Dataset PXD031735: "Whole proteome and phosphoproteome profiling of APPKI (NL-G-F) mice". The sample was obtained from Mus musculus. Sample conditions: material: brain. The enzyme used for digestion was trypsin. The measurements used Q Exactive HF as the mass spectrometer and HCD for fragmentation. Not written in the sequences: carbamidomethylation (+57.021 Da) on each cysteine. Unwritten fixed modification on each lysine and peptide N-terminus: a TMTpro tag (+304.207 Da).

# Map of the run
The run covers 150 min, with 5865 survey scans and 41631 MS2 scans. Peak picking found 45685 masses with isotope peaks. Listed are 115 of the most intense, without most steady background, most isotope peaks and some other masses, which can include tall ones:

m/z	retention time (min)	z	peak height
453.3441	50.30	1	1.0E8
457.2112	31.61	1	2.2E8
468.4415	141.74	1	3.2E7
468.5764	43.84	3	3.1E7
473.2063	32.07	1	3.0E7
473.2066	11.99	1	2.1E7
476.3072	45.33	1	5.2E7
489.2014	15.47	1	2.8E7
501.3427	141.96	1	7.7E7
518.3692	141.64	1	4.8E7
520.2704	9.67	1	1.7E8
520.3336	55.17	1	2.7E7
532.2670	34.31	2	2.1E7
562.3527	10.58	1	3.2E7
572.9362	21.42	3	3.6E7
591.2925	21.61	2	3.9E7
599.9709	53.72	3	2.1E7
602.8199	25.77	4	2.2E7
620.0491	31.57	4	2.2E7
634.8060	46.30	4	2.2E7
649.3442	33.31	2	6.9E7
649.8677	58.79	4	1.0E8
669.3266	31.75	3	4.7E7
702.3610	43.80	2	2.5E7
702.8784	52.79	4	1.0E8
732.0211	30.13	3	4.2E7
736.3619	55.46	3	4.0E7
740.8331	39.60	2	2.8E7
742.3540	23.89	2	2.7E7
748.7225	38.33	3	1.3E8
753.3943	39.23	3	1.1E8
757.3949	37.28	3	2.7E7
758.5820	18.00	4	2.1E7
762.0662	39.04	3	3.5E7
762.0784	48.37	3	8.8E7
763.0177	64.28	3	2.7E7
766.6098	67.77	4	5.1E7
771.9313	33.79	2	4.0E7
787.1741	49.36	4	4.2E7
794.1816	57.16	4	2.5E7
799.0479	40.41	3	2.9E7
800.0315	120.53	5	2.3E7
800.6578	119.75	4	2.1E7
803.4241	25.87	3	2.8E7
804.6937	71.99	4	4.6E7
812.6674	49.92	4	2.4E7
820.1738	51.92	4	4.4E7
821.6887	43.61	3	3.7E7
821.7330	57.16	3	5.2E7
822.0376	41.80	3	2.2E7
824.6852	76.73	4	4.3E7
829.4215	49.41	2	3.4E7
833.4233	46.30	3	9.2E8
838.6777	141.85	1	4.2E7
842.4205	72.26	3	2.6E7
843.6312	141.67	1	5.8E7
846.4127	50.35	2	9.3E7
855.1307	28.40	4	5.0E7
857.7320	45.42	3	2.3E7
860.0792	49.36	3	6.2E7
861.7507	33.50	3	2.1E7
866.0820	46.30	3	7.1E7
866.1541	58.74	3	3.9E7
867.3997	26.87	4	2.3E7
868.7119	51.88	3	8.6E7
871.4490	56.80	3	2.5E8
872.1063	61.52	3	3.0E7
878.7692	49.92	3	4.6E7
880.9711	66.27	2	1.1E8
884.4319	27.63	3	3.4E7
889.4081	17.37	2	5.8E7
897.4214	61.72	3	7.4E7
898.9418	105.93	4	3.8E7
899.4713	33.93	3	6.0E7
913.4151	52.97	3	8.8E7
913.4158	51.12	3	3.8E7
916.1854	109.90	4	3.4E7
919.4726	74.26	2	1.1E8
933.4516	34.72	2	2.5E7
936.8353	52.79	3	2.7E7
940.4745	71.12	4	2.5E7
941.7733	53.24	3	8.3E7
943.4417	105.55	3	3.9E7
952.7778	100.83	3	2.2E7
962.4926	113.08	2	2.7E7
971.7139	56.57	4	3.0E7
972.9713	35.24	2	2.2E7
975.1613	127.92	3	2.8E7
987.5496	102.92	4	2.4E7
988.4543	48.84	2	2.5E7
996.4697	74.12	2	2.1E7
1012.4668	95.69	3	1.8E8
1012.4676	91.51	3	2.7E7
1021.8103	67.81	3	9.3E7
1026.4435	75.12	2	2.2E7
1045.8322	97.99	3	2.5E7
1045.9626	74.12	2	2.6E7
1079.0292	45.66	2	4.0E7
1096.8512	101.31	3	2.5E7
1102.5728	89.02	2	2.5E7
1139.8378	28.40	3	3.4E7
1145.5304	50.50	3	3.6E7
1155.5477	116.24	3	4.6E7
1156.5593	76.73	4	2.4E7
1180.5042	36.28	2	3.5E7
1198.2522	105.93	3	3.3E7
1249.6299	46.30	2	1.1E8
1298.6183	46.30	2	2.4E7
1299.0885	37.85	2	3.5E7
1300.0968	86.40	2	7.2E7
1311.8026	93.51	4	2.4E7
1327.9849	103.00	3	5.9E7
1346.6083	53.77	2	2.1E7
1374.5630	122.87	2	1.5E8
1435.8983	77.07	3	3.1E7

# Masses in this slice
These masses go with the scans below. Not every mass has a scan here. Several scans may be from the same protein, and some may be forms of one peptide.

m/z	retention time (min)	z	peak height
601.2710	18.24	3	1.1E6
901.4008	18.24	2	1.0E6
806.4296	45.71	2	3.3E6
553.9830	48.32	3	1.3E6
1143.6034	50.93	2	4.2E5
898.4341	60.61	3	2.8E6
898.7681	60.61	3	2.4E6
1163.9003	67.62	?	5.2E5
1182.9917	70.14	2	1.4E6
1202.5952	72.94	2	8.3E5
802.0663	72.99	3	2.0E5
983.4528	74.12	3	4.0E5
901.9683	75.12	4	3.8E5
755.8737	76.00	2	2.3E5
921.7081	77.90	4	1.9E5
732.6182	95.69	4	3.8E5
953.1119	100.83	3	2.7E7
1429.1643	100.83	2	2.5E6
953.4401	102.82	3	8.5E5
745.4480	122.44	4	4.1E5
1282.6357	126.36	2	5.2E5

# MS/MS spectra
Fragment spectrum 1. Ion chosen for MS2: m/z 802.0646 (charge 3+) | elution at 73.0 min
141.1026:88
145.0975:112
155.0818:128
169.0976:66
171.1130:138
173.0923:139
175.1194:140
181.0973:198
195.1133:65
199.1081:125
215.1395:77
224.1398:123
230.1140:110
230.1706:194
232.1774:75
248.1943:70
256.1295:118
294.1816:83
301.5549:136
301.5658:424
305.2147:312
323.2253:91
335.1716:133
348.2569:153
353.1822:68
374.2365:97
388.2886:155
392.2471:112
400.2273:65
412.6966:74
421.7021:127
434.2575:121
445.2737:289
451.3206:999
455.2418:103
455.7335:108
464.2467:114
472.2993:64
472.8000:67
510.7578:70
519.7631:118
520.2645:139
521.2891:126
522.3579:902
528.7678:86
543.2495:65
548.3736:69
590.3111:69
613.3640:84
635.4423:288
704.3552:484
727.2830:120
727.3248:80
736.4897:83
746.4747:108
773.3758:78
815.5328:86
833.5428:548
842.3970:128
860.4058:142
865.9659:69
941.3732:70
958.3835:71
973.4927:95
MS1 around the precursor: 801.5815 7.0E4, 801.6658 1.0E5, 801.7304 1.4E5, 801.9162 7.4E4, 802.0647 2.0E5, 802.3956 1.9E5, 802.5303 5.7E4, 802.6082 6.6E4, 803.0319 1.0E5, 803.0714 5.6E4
Ranking:
- SES[Phospho]NS[Phospho]SITATQPTLAK picked at isotope +1	40%
- SES[Phospho]NSS[Phospho]ITATQPTLAK picked at isotope +1	30%
- SESNS[Phospho]S[Phospho]ITATQPTLAK picked at isotope +1	10%
- SES[Phospho]NSSIT[Phospho]ATQPTLAK picked at isotope +1	5%
Source protein: Dystonin (Dst, S4R1P5)
Ion assignments for the leading candidate: 451.3206 [y1] | 522.3579 [y2] | 635.4423 [y3] | 736.4897 [y4] | 833.5428 [y5] | 392.2471 [b1] | 521.2891 [b2] | 815.5328 [y5-H2O] | 472.2993 [y6-H2O^2+] | 590.3111 [b3-H3PO4] | 704.3552 [b4-H3PO4] | 958.3835 [b6-H3PO4] | 305.2147 [cleaved tag] | 472.8000 [y6-H2O^2+ isotope]

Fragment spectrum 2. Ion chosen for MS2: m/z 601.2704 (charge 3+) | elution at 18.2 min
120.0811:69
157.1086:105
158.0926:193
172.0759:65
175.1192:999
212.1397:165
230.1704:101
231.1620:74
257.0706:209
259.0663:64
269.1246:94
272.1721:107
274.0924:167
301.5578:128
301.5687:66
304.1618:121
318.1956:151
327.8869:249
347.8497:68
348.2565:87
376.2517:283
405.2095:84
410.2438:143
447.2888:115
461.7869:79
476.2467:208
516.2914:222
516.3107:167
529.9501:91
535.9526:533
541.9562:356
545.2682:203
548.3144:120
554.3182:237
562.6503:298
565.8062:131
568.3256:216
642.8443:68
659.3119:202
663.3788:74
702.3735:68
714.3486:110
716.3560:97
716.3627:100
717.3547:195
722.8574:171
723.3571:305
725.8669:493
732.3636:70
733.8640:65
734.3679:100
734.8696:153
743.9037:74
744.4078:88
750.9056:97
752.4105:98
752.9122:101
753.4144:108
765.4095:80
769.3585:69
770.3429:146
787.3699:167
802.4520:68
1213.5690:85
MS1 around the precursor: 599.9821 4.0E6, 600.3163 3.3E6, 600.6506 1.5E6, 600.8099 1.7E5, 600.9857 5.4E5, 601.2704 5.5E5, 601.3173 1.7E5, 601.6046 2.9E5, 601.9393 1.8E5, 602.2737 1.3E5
Ranking:
- AAS[Phospho]FRQNS[Phospho]ATER	99%
Source protein: Disks large-associated protein 2 (Dlgap2, Q8BJ42)
Ion assignments: 175.1192 [y1] | 304.1618 [y2] | 405.2095 [y3] | 476.2467 [y4] | 376.2517 [b1] | 447.2888 [b2] | 157.1086 [y1-H2O] | 158.0926 [y1-NH3] | 545.2682 [y5-H3PO4] | 659.3119 [y6-H3PO4] | 787.3699 [y7-H3PO4] | 516.3107 [b3-H3PO4] | 663.3788 [b4-H3PO4] | 410.2438 [b5-H3PO4^2+] | 348.2565 [a1] | 120.0811 [immonium F]

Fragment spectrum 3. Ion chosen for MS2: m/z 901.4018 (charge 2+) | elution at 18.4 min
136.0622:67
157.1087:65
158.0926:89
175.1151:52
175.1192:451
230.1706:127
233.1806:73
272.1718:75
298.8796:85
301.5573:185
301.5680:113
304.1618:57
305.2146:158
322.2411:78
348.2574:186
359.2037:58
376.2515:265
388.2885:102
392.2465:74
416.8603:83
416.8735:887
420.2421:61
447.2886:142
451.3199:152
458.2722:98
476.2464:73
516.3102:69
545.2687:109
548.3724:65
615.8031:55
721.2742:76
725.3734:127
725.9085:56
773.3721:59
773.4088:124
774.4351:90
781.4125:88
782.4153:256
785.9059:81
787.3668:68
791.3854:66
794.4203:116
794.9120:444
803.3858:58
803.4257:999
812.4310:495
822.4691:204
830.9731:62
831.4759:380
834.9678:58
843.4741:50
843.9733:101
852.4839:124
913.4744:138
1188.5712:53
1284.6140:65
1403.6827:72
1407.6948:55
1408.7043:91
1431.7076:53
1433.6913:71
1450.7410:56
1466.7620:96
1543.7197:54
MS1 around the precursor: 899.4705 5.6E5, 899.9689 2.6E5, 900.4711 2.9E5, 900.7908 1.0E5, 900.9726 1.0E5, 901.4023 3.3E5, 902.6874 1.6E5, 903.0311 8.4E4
Same neutral mass as scan 2, at another charge and at about the same time. Shared peaks include scan 2's b1, b2, y1, y2 and y4.
Ranking:
- AAS[Phospho]FRQNS[Phospho]ATER	90%
- AAS[Phospho]FRQNSAT[Phospho]ER	5%
Source protein: Disks large-associated protein 2 (Dlgap2, Q8BJ42)
Ion assignments for the leading candidate: 175.1192 [y1] | 304.1618 [y2] | 476.2464 [y4] | 376.2515 [b1] | 447.2886 [b2] | 157.1087 [y1-H2O] | 158.0926 [y1-NH3] | 545.2687 [y5-H3PO4] | 787.3668 [y7-H3PO4] | 516.3102 [b3-H3PO4] | 348.2574 [a1] | 305.2146 [cleaved tag]

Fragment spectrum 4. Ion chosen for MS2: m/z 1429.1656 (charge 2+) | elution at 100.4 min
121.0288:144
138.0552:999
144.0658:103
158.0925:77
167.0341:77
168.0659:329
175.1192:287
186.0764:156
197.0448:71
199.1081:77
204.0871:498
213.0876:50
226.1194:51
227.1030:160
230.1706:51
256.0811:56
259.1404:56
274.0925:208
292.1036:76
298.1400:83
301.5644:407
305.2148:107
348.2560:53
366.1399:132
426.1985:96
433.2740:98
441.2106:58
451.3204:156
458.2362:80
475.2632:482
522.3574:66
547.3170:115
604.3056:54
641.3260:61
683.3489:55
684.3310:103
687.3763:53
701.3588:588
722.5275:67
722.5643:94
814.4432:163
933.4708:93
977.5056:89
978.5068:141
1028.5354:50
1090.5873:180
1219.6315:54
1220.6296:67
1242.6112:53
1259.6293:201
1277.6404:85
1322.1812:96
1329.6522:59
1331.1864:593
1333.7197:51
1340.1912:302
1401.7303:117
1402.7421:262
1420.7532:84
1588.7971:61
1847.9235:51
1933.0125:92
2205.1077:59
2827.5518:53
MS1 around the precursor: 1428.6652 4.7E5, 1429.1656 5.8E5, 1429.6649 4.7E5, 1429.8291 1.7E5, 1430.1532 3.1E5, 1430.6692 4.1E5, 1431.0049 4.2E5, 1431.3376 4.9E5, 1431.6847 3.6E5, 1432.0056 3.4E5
Ranking:
- QNS[Phospho]ATERADS[Phospho]IEIYIPEAQTR picked at isotope +1	55%
- QNSAT[Phospho]ERADS[Phospho]IEIYIPEAQTR picked at isotope +1	40%
Source protein: Disks large-associated protein 2 (Dlgap2, Q8BJ42)
Ion assignments for the leading candidate: 175.1192 [y1] | 475.2632 [y4] | 604.3056 [y5] | 701.3588 [y6] | 814.4432 [y7] | 977.5056 [y8] | 1090.5873 [y9] | 1219.6315 [y10] | 433.2740 [b1] | 547.3170 [b2] | 158.0925 [y1-NH3] | 259.1404 [y2-NH3] | 458.2362 [y4-NH3] | 683.3489 [y6-H2O] | 684.3310 [y6-NH3] | 1401.7303 [y12-H3PO4] | 687.3763 [b4-H3PO4] | 1259.6293 [b9-H3PO4] | 298.1400 [int(PEA)] | 426.1985 [int(PEAQ)] | 305.2148 [cleaved tag] | 978.5068 [y8 isotope] | 1220.6296 [y10 isotope] | 1402.7421 [y12-H3PO4 isotope]

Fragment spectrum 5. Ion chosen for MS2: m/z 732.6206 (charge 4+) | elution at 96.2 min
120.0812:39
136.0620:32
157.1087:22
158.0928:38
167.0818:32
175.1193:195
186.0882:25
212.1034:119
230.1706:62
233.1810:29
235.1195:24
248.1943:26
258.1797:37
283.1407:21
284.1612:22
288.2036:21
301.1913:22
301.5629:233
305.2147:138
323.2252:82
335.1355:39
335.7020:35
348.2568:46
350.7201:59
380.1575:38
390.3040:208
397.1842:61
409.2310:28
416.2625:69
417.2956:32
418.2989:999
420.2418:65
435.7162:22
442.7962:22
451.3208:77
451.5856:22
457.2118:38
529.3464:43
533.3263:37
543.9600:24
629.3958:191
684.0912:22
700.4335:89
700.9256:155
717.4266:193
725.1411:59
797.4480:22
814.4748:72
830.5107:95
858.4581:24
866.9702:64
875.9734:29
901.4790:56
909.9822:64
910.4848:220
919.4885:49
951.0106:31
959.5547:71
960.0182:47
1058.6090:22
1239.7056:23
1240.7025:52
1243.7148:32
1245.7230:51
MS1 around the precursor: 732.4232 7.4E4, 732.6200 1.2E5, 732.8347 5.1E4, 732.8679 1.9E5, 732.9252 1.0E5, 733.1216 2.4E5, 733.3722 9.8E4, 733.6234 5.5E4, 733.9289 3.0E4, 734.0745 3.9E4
Ranking:
- IPNANVS[Phospho]GSHRGS[Phospho]VQELSTIQIR	40%
- IPNANVSGS[Phospho]HRGS[Phospho]VQELSTIQIR	35%
- IPNANVS[Phospho]GS[Phospho]HRGSVQELSTIQIR	25%
Source protein: A-type voltage-gated potassium channel KCND2 (Kcnd2, Q9Z0V2)
Ion assignments for the leading candidate: 175.1193 [y1] | 288.2036 [y2] | 416.2625 [y3] | 529.3464 [y4] | 717.4266 [y6] | 830.5107 [y7] | 959.5547 [y8] | 418.2989 [b1] | 629.3958 [b3] | 700.4335 [b4] | 814.4748 [b5] | 157.1087 [y1-H2O] | 158.0928 [y1-NH3] | 797.4480 [b5-NH3] | 390.3040 [a1] | 186.0882 [int(NA)] | 212.1034 [int(PN)] | 283.1407 [int(PNA)] | 397.1842 [int(PNAN)] | 305.2147 [cleaved tag]

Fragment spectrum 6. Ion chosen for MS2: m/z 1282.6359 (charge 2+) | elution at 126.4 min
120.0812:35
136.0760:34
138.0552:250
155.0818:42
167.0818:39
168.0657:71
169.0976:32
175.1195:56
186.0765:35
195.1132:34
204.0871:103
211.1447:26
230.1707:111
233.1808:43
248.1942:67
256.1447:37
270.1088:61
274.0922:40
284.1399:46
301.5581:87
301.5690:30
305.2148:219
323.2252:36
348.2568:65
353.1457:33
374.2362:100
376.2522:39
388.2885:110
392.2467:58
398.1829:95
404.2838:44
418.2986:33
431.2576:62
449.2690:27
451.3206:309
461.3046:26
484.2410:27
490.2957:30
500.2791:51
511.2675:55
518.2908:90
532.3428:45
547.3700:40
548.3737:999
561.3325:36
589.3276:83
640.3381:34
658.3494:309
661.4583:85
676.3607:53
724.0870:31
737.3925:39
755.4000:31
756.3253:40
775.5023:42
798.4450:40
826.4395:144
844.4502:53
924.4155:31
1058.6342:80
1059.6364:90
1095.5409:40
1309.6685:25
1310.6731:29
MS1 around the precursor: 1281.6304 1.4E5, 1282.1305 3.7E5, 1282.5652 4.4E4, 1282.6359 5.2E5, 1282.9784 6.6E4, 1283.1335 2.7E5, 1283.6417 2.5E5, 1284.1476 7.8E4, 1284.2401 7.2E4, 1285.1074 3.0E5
Ranking:
- SGS[Phospho]ASPAPGDT[Phospho]LPWNLPK picked at isotope +1	85%
- S[Phospho]GSASPAPGDT[Phospho]LPWNLPK picked at isotope +1	5%
Source protein: Dystonin (Dst, S4R1P5)
Ion assignments for the leading candidate: 451.3206 [y1] | 548.3737 [y2] | 661.4583 [y3] | 775.5023 [y4] | 1058.6342 [y6] | 392.2467 [b1] | 449.2690 [b2] | 431.2576 [b2-H2O] | 518.2908 [b3-H3PO4] | 589.3276 [b4-H3PO4] | 676.3607 [b5-H3PO4] | 756.3253 [b5-H2O] | 844.4502 [b7-H3PO4] | 924.4155 [b7-H2O] | 270.1088 [int(PGD)] | 398.1829 [int(PWN)] | 511.2675 [int(LPWN)] | 305.2148 [cleaved tag] | 1059.6364 [y6 isotope]

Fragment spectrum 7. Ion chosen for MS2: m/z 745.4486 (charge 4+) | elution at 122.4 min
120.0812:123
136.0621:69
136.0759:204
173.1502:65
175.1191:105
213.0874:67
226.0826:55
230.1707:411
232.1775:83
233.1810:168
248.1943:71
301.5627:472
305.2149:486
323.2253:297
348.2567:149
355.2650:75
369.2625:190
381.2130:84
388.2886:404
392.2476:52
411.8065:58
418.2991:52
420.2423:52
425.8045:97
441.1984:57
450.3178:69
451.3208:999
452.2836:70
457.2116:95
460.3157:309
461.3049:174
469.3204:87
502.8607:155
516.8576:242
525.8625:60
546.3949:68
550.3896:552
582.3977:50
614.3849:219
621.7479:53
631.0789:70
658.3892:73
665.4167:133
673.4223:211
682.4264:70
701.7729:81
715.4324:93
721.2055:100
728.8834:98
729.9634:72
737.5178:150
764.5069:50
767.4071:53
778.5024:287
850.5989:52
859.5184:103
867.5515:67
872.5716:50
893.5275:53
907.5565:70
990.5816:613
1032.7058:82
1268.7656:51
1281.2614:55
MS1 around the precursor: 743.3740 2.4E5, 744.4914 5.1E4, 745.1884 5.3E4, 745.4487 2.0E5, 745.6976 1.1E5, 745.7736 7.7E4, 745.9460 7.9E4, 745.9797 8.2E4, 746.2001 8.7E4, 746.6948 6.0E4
Ranking:
- KLS[Phospho]LPTDLKPDLDVK	95%
Source protein: Syntaxin-binding protein 5 (Stxbp5, Q8K400)
Ion assignments: 451.3208 [y1] | 550.3896 [y2] | 665.4167 [y3] | 778.5024 [y4] | 893.5275 [y5] | 990.5816 [y6] | 737.5178 [b1] | 369.2625 [b1^2+] | 850.5989 [b2] | 425.8045 [b2^2+] | 460.3157 [b3-H3PO4^2+] | 1032.7058 [b4-H3PO4] | 516.8576 [b4-H3PO4^2+] | 673.4223 [b7-H3PO4^2+] | 729.9634 [b8-H3PO4^2+] | 213.0874 [int(PD)] | 441.1984 [int(PDLD)] | 546.3949 [int(LK)] | 859.5184 [int(PTDLK)] | 305.2149 [cleaved tag]

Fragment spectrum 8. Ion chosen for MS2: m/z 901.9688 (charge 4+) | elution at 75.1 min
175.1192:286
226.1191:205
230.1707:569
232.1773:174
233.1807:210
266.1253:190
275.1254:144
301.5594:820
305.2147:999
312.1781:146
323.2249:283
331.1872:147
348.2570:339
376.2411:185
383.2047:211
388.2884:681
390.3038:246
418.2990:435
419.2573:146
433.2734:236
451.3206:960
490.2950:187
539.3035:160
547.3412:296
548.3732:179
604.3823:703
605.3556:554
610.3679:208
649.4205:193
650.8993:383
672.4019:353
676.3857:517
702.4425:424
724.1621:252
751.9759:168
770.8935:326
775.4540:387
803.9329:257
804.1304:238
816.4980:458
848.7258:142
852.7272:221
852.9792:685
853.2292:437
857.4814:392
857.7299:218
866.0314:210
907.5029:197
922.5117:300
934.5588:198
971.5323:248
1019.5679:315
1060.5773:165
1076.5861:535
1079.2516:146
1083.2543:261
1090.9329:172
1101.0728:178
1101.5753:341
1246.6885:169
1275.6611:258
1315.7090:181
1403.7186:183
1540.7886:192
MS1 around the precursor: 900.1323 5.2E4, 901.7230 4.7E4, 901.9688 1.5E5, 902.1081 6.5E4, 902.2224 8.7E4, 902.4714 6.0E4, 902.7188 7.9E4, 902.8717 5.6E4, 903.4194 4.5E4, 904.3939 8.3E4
Ranking:
- LEEVKPVVEVHHQS[Phospho]EQES[Phospho]SGRK picked at isotope +1	75%
- LEEVKPVVEVHHQS[Phospho]EQESS[Phospho]GRK picked at isotope +1	15%
- LEEVKPVVEVHHQSEQES[Phospho]S[Phospho]GRK picked at isotope +1	5%
Source protein: Dystonin (Dst, S4R1P5)
Ion assignments for the leading candidate: 451.3206 [y1] | 376.2411 [y4^2+] | 418.2990 [b1] | 547.3412 [b2] | 676.3857 [b3] | 775.4540 [b4] | 604.3823 [b5^2+] | 702.4425 [b7^2+] | 751.9759 [b8^2+] | 816.4980 [b9^2+] | 866.0314 [b10^2+] | 934.5588 [b11^2+] | 539.3035 [y7-H3PO4^2+] | 390.3038 [a1] | 305.2147 [cleaved tag]

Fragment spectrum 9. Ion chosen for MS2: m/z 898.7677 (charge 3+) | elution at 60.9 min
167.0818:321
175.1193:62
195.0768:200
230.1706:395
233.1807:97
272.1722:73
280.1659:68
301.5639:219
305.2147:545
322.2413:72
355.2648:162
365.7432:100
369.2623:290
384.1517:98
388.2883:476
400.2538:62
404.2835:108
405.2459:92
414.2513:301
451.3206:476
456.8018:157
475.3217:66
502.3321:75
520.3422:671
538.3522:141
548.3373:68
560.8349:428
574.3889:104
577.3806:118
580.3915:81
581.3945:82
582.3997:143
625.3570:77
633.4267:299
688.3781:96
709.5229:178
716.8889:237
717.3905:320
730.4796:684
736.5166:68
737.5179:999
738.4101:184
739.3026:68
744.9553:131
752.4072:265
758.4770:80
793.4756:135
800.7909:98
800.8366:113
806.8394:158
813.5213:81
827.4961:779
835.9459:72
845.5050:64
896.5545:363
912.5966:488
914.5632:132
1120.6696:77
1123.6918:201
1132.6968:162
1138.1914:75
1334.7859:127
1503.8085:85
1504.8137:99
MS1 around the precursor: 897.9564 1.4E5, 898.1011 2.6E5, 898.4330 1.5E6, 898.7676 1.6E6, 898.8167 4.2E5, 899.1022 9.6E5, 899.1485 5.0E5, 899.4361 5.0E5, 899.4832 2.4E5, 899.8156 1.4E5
Ranking: none found

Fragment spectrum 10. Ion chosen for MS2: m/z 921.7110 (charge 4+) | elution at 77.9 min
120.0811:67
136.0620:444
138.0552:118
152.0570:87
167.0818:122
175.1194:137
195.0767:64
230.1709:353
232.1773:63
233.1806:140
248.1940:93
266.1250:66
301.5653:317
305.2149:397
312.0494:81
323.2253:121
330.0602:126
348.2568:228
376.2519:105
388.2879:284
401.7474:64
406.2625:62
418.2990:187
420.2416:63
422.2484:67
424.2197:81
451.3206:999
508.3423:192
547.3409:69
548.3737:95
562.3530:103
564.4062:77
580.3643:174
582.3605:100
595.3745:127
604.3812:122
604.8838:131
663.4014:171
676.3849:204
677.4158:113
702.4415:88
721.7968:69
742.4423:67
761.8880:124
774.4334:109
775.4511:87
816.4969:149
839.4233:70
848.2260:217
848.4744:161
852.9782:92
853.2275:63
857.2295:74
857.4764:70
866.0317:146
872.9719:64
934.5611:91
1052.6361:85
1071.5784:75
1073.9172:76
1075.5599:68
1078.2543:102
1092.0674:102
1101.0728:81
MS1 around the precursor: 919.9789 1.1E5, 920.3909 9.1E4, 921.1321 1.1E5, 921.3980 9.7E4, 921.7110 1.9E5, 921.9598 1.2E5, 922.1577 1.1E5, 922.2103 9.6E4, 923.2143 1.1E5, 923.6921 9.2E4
Ranking:
- LEEVKPVVEVHHQS[Phospho]EQES[Phospho]S[Phospho]GRK	75%
- another sequence or form	25%
Source protein: Dystonin (Dst, S4R1P5), if the peptide is right
Ion assignments: 451.3206 [y1] | 418.2990 [b1] | 547.3409 [b2] | 676.3849 [b3] | 775.4511 [b4] | 604.3812 [b5^2+] | 702.4415 [b7^2+] | 816.4969 [b9^2+] | 866.0317 [b10^2+] | 934.5611 [b11^2+] | 595.3745 [b5-H2O^2+] | 305.2149 [cleaved tag] | 604.8838 [b5^2+ isotope]

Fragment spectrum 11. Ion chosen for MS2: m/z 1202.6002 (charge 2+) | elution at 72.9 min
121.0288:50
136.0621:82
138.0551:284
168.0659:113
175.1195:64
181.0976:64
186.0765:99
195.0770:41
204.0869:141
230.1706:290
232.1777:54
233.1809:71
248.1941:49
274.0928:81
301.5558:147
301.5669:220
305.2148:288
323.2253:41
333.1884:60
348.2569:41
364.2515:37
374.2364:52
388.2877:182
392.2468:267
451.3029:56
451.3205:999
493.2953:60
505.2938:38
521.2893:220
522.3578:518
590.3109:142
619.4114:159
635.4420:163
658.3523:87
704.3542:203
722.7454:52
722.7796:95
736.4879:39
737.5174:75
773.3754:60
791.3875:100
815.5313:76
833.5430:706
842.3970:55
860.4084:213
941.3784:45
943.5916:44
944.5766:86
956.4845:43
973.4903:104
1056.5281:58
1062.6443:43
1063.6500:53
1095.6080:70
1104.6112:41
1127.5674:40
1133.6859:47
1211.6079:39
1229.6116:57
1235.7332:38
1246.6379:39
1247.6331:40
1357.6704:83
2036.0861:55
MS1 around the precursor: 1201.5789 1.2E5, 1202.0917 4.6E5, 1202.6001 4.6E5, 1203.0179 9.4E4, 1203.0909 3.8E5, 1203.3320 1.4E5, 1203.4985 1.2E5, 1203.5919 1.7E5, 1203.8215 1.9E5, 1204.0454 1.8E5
Ranking:
- SES[Phospho]NSS[Phospho]ITATQPTLAK picked at isotope +1	50%
- SES[Phospho]NSSIT[Phospho]ATQPTLAK picked at isotope +1	20%
- SESNS[Phospho]S[Phospho]ITATQPTLAK picked at isotope +1	10%
- SESNS[Phospho]SIT[Phospho]ATQPTLAK picked at isotope +1	5%
- another sequence or form	15%
Source protein: Dystonin (Dst, S4R1P5)
Ion assignments for the leading candidate: 451.3205 [y1] | 522.3578 [y2] | 635.4420 [y3] | 736.4879 [y4] | 833.5430 [y5] | 1062.6443 [y7] | 1133.6859 [y8] | 392.2468 [b1] | 521.2893 [b2] | 815.5313 [y5-H2O] | 943.5916 [y6-H2O] | 944.5766 [y6-NH3] | 590.3109 [b3-H3PO4] | 704.3542 [b4-H3PO4] | 791.3875 [b5-H3PO4] | 364.2515 [a1] | 493.2953 [a2] | 305.2148 [cleaved tag] | 1063.6500 [y7 isotope]

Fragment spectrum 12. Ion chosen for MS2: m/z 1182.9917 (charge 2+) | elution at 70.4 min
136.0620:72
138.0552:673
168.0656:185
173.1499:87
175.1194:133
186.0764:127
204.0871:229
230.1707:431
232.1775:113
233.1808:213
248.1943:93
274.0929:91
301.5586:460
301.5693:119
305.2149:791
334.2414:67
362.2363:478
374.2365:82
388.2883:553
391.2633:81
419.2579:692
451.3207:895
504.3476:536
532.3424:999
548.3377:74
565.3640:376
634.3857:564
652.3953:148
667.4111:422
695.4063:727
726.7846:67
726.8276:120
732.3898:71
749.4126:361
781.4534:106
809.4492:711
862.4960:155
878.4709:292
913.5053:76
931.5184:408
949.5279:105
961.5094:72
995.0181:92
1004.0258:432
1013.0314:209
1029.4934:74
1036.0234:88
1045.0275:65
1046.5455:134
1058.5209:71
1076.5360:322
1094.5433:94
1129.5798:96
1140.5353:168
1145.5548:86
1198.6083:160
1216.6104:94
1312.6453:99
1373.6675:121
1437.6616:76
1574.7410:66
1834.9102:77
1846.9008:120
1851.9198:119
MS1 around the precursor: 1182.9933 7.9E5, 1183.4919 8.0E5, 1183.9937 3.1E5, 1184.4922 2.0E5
Ranking:
- GGLYNS[Phospho]M[Oxidation]DS[Phospho]LDS[Phospho]NK	98%
Source protein: Disks large-associated protein 2 (Dlgap2, Q8BJ42)
Ion assignments: 451.3207 [y1] | 565.3640 [y2] | 362.2363 [b1] | 419.2579 [b2] | 532.3424 [b3] | 695.4063 [b4] | 809.4492 [b5] | 548.3377 [y2-NH3] | 634.3857 [y3-H3PO4] | 749.4126 [y4-H3PO4] | 862.4960 [y5-H3PO4] | 1029.4934 [y6-H3PO4] | 878.4709 [b6-H3PO4] | 1140.5353 [b8-H3PO4] | 334.2414 [a1] | 391.2633 [a2] | 504.3476 [a3] | 667.4111 [a4] | 781.4534 [a5] | 305.2149 [cleaved tag]

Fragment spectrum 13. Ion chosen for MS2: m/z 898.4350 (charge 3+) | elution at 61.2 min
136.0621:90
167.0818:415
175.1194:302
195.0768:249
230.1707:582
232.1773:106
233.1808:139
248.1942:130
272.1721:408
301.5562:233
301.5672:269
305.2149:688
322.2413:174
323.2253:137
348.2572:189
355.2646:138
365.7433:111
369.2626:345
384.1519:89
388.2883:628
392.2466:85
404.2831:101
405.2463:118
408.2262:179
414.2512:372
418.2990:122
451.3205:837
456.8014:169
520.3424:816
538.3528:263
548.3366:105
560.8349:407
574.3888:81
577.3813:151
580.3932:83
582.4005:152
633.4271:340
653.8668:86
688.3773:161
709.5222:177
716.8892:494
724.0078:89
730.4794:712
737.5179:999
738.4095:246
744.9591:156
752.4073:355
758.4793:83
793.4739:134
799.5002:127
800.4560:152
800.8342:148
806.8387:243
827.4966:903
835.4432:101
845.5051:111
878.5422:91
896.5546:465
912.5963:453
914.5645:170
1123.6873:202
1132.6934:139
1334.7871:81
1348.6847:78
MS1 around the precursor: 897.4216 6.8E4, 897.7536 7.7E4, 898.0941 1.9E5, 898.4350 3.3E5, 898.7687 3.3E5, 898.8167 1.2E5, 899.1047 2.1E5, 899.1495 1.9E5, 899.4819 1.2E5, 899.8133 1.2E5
Ranking: no reliable match

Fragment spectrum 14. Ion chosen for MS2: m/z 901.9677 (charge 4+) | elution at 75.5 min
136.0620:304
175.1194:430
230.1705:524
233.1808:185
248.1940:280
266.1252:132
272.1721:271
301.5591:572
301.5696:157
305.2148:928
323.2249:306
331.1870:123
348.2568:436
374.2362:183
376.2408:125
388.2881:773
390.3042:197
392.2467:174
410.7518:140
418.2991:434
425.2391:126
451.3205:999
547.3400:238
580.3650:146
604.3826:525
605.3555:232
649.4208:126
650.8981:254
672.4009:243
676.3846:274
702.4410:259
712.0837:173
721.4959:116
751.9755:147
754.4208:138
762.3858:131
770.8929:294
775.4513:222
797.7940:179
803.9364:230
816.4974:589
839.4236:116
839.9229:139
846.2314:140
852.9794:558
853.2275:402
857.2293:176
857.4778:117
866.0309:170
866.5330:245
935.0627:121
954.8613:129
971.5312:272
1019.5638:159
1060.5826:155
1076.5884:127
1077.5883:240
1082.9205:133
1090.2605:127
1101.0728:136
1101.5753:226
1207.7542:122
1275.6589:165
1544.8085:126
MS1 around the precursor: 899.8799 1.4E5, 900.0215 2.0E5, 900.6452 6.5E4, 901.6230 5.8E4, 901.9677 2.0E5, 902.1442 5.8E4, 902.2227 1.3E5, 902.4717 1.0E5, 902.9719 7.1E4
Ranking:
- LEEVKPVVEVHHQS[Phospho]EQES[Phospho]SGRK picked at isotope +1	80%
- LEEVKPVVEVHHQS[Phospho]EQESS[Phospho]GRK picked at isotope +1	15%
Source protein: Dystonin (Dst, S4R1P5)
Ion assignments for the leading candidate: 451.3205 [y1] | 376.2408 [y4^2+] | 418.2991 [b1] | 547.3400 [b2] | 676.3846 [b3] | 775.4513 [b4] | 1207.7542 [b5] | 604.3826 [b5^2+] | 702.4410 [b7^2+] | 751.9755 [b8^2+] | 816.4974 [b9^2+] | 866.0309 [b10^2+] | 410.7518 [y5-H3PO4^2+] | 1077.5883 [y7-H3PO4] | 390.3042 [a1] | 425.2391 [int(PVVE)] | 305.2148 [cleaved tag] | 866.5330 [b10^2+ isotope]

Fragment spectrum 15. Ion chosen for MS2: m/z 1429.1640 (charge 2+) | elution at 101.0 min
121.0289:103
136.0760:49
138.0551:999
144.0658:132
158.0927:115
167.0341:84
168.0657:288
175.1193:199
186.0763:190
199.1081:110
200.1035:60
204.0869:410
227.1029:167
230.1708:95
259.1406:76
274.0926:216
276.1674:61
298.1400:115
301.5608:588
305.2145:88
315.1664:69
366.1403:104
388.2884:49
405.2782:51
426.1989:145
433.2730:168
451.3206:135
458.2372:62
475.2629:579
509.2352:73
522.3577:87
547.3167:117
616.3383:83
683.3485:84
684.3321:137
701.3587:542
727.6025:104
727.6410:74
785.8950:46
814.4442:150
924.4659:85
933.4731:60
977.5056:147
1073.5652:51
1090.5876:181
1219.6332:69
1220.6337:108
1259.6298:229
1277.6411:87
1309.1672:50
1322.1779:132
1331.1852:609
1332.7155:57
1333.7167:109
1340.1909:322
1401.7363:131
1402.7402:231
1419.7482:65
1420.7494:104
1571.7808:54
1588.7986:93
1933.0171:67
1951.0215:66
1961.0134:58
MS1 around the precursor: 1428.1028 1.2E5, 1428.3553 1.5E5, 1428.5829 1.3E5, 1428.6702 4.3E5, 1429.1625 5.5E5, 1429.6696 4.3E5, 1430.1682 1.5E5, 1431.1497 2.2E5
Ranking:
- QNS[Phospho]ATERADS[Phospho]IEIYIPEAQTR picked at isotope +1	80%
- QNSAT[Phospho]ERADS[Phospho]IEIYIPEAQTR picked at isotope +1	20%
Source protein: Disks large-associated protein 2 (Dlgap2, Q8BJ42)
Ion assignments for the leading candidate: 175.1193 [y1] | 276.1674 [y2] | 475.2629 [y4] | 701.3587 [y6] | 814.4442 [y7] | 977.5056 [y8] | 1090.5876 [y9] | 1219.6332 [y10] | 1332.7155 [y11] | 433.2730 [b1] | 547.3167 [b2] | 158.0927 [y1-NH3] | 259.1406 [y2-NH3] | 458.2372 [y4-NH3] | 683.3485 [y6-H2O] | 684.3321 [y6-NH3] | 1401.7363 [y12-H3PO4] | 616.3383 [b3-H3PO4] | 1073.5652 [b7-H3PO4] | 1259.6298 [b9-H3PO4] | 405.2782 [a1] | 298.1400 [int(PEA)] | 426.1989 [int(PEAQ)] | 136.0760 [immonium Y] | 305.2145 [cleaved tag] | 1220.6337 [y10 isotope] | 1333.7167 [y11 isotope] | 1402.7402 [y12-H3PO4 isotope]

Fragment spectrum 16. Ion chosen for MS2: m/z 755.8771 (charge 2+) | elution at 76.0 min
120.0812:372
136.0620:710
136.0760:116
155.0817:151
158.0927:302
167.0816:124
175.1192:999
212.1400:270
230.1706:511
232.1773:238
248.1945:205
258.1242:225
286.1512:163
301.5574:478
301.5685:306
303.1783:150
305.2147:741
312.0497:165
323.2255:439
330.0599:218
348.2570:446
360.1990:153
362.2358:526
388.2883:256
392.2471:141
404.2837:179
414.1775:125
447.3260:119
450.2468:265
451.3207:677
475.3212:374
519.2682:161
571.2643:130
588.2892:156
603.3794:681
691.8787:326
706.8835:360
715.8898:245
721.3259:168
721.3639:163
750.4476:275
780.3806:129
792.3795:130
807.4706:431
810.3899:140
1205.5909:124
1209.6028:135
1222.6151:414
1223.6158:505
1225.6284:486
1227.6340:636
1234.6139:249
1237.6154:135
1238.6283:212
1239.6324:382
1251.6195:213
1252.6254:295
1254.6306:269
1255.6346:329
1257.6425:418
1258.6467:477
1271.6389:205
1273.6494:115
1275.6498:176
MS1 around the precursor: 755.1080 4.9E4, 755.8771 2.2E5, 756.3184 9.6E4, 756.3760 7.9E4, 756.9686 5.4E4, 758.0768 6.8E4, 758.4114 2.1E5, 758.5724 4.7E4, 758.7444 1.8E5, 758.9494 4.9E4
Ranking:
- GLQFGSS[Phospho]FQR	95%
Source protein: Disks large-associated protein 2 (Dlgap2, Q8BJ42)
Ion assignments: 175.1192 [y1] | 303.1783 [y2] | 450.2468 [y3] | 362.2358 [b1] | 475.3212 [b2] | 603.3794 [b3] | 750.4476 [b4] | 807.4706 [b5] | 158.0927 [y1-NH3] | 286.1512 [y2-NH3] | 519.2682 [y4-H3PO4] | 810.3899 [y7-H3PO4] | 447.3260 [a2] | 706.8835 [precursor-H3PO4^2+] | 120.0812 [immonium F] | 305.2147 [cleaved tag]

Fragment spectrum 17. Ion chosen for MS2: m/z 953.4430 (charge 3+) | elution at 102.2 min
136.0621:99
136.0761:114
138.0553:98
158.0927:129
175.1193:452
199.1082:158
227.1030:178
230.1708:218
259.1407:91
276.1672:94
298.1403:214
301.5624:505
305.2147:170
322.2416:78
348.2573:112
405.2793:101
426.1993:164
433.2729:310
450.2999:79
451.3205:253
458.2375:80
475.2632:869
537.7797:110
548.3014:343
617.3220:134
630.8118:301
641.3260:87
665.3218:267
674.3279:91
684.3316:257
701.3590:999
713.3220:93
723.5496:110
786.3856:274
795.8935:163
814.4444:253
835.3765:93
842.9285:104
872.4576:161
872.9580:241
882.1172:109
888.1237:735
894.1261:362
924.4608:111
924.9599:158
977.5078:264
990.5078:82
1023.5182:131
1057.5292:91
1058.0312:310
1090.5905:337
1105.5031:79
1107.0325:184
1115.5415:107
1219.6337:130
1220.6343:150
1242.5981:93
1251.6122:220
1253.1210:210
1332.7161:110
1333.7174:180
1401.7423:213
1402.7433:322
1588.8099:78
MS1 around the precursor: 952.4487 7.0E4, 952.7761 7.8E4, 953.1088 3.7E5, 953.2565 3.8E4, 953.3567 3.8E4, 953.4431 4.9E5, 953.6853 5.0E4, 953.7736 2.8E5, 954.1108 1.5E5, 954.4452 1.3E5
Ranking:
- QN[Deamidated]S[Phospho]ATERADS[Phospho]IEIYIPEAQTR picked at isotope +1	90%
Source protein: Disks large-associated protein 2 (Dlgap2, Q8BJ42)
Ion assignments: 175.1193 [y1] | 276.1672 [y2] | 475.2632 [y4] | 701.3590 [y6] | 814.4444 [y7] | 977.5078 [y8] | 1090.5905 [y9] | 1219.6337 [y10] | 1332.7161 [y11] | 433.2729 [b1] | 548.3014 [b2] | 158.0927 [y1-NH3] | 259.1407 [y2-NH3] | 458.2375 [y4-NH3] | 684.3316 [y6-NH3] | 1401.7423 [y12-H3PO4] | 872.4576 [y15-H3PO4^2+] | 617.3220 [b3-H3PO4] | 537.7797 [b7-H3PO4^2+] | 630.8118 [b9-H3PO4^2+] | 835.3765 [b12-H3PO4^2+] | 1242.5981 [b19-H3PO4^2+] | 405.2793 [a1] | 199.1082 [int(PE-CO)] | 227.1030 [int(PE)] | 298.1403 [int(PEA)] | 426.1993 [int(PEAQ)] | 136.0761 [immonium Y] | 305.2147 [cleaved tag] | 872.9580 [y15-H3PO4^2+ isotope] | 1220.6343 [y10 isotope] | 1333.7174 [y11 isotope] | 1402.7433 [y12-H3PO4 isotope]

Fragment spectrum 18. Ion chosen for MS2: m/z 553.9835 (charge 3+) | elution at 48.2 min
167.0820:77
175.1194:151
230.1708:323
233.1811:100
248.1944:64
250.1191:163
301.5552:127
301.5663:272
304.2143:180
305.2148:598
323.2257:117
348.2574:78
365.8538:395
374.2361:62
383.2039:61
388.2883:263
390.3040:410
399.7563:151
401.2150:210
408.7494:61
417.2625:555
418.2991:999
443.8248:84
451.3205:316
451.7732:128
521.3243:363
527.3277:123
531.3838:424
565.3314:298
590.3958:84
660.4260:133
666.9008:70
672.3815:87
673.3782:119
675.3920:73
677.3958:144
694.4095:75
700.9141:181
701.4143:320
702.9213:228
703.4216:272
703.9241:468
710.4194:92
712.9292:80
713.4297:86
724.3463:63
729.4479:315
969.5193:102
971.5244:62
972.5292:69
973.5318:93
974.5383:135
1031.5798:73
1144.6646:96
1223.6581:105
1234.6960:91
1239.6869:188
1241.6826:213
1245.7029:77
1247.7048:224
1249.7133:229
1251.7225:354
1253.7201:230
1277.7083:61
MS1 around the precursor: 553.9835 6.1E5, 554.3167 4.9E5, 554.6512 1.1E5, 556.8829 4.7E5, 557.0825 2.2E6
Ranking:
- IIES[Phospho]PERK	99%
Source protein: Disks large-associated protein 2 (Dlgap2, Q8BJ42)
Ion assignments: 451.3205 [y1] | 304.2143 [y2^2+] | 417.2625 [y4^2+] | 418.2991 [b1] | 531.3838 [b2] | 660.4260 [b3] | 590.3958 [y2-NH3] | 408.7494 [y4-NH3^2+] | 451.7732 [y5-H3PO4^2+] | 1031.5798 [y6-H3PO4] | 1144.6646 [y7-H3PO4] | 729.4479 [b4-H3PO4] | 390.3040 [a1] | 521.3243 [precursor-H3PO4^3+] | 383.2039 [int(PER)] | 305.2148 [cleaved tag]

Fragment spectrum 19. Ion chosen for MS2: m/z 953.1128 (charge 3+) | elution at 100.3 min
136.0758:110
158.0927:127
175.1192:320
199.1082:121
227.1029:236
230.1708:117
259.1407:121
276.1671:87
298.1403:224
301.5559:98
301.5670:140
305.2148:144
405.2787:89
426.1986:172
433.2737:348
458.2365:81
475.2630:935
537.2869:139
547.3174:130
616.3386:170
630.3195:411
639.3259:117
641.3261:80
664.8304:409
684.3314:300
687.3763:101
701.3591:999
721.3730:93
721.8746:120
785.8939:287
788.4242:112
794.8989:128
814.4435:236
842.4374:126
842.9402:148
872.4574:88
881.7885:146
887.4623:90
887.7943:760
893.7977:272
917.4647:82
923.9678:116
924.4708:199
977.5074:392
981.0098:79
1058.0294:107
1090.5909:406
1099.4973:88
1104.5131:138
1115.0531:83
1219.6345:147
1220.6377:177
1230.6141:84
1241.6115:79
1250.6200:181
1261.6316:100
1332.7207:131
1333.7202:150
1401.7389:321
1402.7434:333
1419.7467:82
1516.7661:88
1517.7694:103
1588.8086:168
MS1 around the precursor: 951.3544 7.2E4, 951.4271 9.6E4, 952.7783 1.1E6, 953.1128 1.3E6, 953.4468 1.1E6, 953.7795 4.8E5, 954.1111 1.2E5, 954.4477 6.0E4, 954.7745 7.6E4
Ranking:
- QNS[Phospho]ATERADS[Phospho]IEIYIPEAQTR picked at isotope +1	85%
- QNSAT[Phospho]ERADS[Phospho]IEIYIPEAQTR picked at isotope +1	10%
Source protein: Disks large-associated protein 2 (Dlgap2, Q8BJ42)
Ion assignments for the leading candidate: 175.1192 [y1] | 276.1671 [y2] | 475.2630 [y4] | 701.3591 [y6] | 814.4435 [y7] | 977.5074 [y8] | 1090.5909 [y9] | 1219.6345 [y10] | 1332.7207 [y11] | 433.2737 [b1] | 547.3174 [b2] | 158.0927 [y1-NH3] | 259.1407 [y2-NH3] | 458.2365 [y4-NH3] | 684.3314 [y6-NH3] | 1401.7389 [y12-H3PO4] | 1516.7661 [y13-H3PO4] | 872.4574 [y15-H3PO4^2+] | 616.3386 [b3-H3PO4] | 687.3763 [b4-H3PO4] | 788.4242 [b5-H3PO4] | 917.4647 [b6-H3PO4] | 537.2869 [b7-H3PO4^2+] | 630.3195 [b9-H3PO4^2+] | 405.2787 [a1] | 199.1082 [int(PE-CO)] | 227.1029 [int(PE)] | 298.1403 [int(PEA)] | 426.1986 [int(PEAQ)] | 136.0758 [immonium Y] | 305.2148 [cleaved tag] | 1220.6377 [y10 isotope] | 1333.7202 [y11 isotope] | 1402.7434 [y12-H3PO4 isotope] | 1517.7694 [y13-H3PO4 isotope]

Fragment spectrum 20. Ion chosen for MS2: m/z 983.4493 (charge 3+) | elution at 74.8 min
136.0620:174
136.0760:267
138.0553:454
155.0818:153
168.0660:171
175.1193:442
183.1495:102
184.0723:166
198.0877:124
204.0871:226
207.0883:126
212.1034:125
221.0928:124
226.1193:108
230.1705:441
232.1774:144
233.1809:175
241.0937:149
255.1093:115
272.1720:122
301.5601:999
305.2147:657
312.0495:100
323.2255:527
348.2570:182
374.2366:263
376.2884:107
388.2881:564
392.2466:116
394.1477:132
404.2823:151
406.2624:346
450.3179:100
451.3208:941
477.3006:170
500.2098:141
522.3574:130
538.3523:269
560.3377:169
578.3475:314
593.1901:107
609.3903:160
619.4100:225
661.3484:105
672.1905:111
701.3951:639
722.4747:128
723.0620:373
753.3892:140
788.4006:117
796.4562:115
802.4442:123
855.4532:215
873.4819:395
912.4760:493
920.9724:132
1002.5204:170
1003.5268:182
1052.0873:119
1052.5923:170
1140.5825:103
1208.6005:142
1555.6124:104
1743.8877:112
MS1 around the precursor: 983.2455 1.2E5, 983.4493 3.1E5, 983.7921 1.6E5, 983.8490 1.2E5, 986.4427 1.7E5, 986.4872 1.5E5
Ranking:
- TATYNGPPAS[Phospho]PSLS[Phospho]HEATPLSQTR picked at isotope +1	85%
- another sequence or form	15%
Source protein: MAP/microtubule affinity-regulating kinase 3 (Mark3, Q03141)
Ion assignments: 175.1193 [y1] | 701.3951 [y6] | 802.4442 [y7] | 873.4819 [y8] | 1002.5204 [y9] | 406.2624 [b1] | 477.3006 [b2] | 578.3475 [b3] | 855.4532 [b5] | 912.4760 [b6] | 1208.6005 [y11-H3PO4] | 661.3484 [y12-H3PO4^2+] | 753.3892 [y14-H3PO4^2+] | 560.3377 [b3-H2O] | 136.0760 [immonium Y] | 305.2147 [cleaved tag] | 1003.5268 [y9 isotope]

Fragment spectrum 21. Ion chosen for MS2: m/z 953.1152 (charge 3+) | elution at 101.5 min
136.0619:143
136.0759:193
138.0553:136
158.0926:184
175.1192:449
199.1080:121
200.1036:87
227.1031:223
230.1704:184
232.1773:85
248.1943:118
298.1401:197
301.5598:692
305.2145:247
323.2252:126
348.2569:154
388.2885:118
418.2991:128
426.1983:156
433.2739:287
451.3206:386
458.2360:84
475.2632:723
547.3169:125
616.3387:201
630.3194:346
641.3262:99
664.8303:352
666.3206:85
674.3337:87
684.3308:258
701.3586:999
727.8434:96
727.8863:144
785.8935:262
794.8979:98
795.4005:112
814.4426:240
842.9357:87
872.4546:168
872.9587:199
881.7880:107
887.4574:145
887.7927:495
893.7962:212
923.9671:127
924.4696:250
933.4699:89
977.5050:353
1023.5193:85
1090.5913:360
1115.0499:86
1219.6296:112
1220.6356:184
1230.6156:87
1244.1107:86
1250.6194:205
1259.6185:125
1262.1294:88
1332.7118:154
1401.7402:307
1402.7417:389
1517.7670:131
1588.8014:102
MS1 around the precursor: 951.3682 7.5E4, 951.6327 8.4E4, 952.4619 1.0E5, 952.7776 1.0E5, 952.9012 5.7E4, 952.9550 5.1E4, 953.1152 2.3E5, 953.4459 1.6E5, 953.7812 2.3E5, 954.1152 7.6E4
Ranking:
- QNS[Phospho]ATERADS[Phospho]IEIYIPEAQTR picked at isotope +1	95%
- QNSAT[Phospho]ERADS[Phospho]IEIYIPEAQTR picked at isotope +1	5%
Source protein: Disks large-associated protein 2 (Dlgap2, Q8BJ42)
Ion assignments for the leading candidate: 175.1192 [y1] | 475.2632 [y4] | 701.3586 [y6] | 814.4426 [y7] | 977.5050 [y8] | 1090.5913 [y9] | 1219.6296 [y10] | 1332.7118 [y11] | 433.2739 [b1] | 547.3169 [b2] | 158.0926 [y1-NH3] | 458.2360 [y4-NH3] | 684.3308 [y6-NH3] | 1401.7402 [y12-H3PO4] | 872.4546 [y15-H3PO4^2+] | 616.3387 [b3-H3PO4] | 630.3194 [b9-H3PO4^2+] | 199.1080 [int(PE-CO)] | 200.1036 [int(AQ)] | 227.1031 [int(PE)] | 298.1401 [int(PEA)] | 426.1983 [int(PEAQ)] | 136.0759 [immonium Y] | 305.2145 [cleaved tag] | 872.9587 [y15-H3PO4^2+ isotope] | 1220.6356 [y10 isotope] | 1402.7417 [y12-H3PO4 isotope]

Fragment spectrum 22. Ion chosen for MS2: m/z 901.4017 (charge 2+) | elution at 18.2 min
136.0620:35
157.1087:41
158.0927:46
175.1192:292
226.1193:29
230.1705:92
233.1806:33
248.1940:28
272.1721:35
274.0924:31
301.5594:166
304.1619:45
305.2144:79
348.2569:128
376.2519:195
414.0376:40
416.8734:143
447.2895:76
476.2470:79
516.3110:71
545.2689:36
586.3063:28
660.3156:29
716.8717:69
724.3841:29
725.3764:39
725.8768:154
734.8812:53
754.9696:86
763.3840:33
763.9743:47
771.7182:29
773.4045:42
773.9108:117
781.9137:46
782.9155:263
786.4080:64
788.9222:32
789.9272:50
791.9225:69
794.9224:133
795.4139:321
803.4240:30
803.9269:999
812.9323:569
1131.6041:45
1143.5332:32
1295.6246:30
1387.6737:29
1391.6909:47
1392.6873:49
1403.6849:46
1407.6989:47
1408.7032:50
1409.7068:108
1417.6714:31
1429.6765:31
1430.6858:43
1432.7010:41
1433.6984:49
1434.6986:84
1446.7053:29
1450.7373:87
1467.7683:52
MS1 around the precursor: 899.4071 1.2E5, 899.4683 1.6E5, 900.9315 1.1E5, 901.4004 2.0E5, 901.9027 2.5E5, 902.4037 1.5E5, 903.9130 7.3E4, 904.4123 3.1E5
Same precursor as scan 3 and at about the same time. Recurring here: scan 3's b1, b2, y1, y2 and y4.
Ranking:
- AAS[Phospho]FRQNS[Phospho]ATER	95%
Source protein: Disks large-associated protein 2 (Dlgap2, Q8BJ42)
Ion assignments: 175.1192 [y1] | 304.1619 [y2] | 476.2470 [y4] | 376.2519 [b1] | 447.2895 [b2] | 157.1087 [y1-H2O] | 158.0927 [y1-NH3] | 545.2689 [y5-H3PO4] | 516.3110 [b3-H3PO4] | 348.2569 [a1] | 305.2144 [cleaved tag]

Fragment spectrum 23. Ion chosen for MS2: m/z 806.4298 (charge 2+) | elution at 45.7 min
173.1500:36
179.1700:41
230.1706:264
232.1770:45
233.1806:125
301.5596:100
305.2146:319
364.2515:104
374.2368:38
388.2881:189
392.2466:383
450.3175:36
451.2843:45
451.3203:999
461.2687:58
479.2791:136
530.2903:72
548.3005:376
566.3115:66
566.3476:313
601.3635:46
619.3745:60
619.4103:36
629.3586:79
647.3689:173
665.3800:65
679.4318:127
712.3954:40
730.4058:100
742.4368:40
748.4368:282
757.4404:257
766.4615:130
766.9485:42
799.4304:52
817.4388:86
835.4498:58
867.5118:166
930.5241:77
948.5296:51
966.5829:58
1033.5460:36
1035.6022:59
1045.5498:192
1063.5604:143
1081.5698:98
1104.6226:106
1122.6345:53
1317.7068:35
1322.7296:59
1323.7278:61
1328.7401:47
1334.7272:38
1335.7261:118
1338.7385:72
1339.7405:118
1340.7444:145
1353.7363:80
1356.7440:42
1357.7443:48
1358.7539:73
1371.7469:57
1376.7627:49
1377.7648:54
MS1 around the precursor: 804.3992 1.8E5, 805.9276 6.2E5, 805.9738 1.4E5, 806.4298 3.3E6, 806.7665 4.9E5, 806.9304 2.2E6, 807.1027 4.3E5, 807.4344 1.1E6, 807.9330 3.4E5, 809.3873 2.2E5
Ranking:
- SSS[Phospho]VTSIDK	85%
- SSSVT[Phospho]SIDK	15%
Source protein: Syntaxin-binding protein 5 (Stxbp5, Q8K400)
Ion assignments for the leading candidate: 451.3203 [y1] | 566.3476 [y2] | 679.4318 [y3] | 766.4615 [y4] | 867.5118 [y5] | 966.5829 [y6] | 392.2466 [b1] | 479.2791 [b2] | 1035.6022 [y7-H3PO4] | 1122.6345 [y8-H3PO4] | 461.2687 [b2-H2O] | 548.3005 [b3-H3PO4] | 647.3689 [b4-H3PO4] | 835.4498 [b6-H3PO4] | 948.5296 [b7-H3PO4] | 1063.5604 [b8-H3PO4] | 364.2515 [a1] | 451.2843 [a2] | 757.4404 [precursor-H3PO4^2+] | 305.2146 [cleaved tag]

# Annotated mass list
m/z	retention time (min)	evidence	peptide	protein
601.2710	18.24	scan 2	AAS[Phospho]FRQNS[Phospho]ATER	Dlgap2
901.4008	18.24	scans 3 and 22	AAS[Phospho]FRQNS[Phospho]ATER	Dlgap2
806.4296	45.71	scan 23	SSS[Phospho]VTSIDK (site uncertain)	Stxbp5
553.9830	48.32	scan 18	IIES[Phospho]PERK	Dlgap2
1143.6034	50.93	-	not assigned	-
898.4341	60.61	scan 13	not assigned	-
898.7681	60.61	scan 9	not assigned	-
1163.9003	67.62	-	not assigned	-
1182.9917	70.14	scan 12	GGLYNS[Phospho]M[Oxidation]DS[Phospho]LDS[Phospho]NK	Dlgap2
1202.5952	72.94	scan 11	SES[Phospho]NSS[Phospho]ITATQPTLAK picked at isotope +1 (site uncertain)	Dst
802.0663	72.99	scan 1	SES[Phospho]NS[Phospho]SITATQPTLAK picked at isotope +1 (site uncertain)	Dst
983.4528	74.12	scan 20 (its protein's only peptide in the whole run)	TATYNGPPAS[Phospho]PSLS[Phospho]HEATPLSQTR picked at isotope +1	Mark3 (rests on one peptide)
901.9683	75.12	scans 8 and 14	LEEVKPVVEVHHQS[Phospho]EQES[Phospho]SGRK picked at isotope +1 (site uncertain)	Dst
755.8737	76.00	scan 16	GLQFGSS[Phospho]FQR	Dlgap2
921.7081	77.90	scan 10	LEEVKPVVEVHHQS[Phospho]EQES[Phospho]S[Phospho]GRK (uncertain)	Dst, if the peptide is right
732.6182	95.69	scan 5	IPNANVS[Phospho]GSHRGS[Phospho]VQELSTIQIR (site uncertain)	Kcnd2
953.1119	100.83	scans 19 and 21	QNS[Phospho]ATERADS[Phospho]IEIYIPEAQTR picked at isotope +1 (site uncertain)	Dlgap2
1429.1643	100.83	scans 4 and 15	QNS[Phospho]ATERADS[Phospho]IEIYIPEAQTR picked at isotope +1 (site uncertain)	Dlgap2
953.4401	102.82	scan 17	QN[Deamidated]S[Phospho]ATERADS[Phospho]IEIYIPEAQTR picked at isotope +1	Dlgap2
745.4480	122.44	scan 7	KLS[Phospho]LPTDLKPDLDVK	Stxbp5
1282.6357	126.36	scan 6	SGS[Phospho]ASPAPGDT[Phospho]LPWNLPK picked at isotope +1 (site uncertain)	Dst

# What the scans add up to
- Scans 1, 6, 8, 11 and 14: 3 peptides of Dystonin (Dst, S4R1P5). These scans cover residues 93-114, 166-183 and 7471-7486 of its 7717 residues. Scan 10 may belong here too.
- Scans 2, 3, 4, 12, 15, 16, 17, 18, 19, 21 and 22: 5 peptides of Disks large-associated protein 2 (Dlgap2, Q8BJ42). These scans cover residues 662-675, 800-809, 980-987 and 1033-1058 of its 1059 residues.
- Scans 7 and 23: 2 peptides of Syntaxin-binding protein 5 (Stxbp5, Q8K400). These scans cover residues 758-772 and 781-789 of its 1152 residues.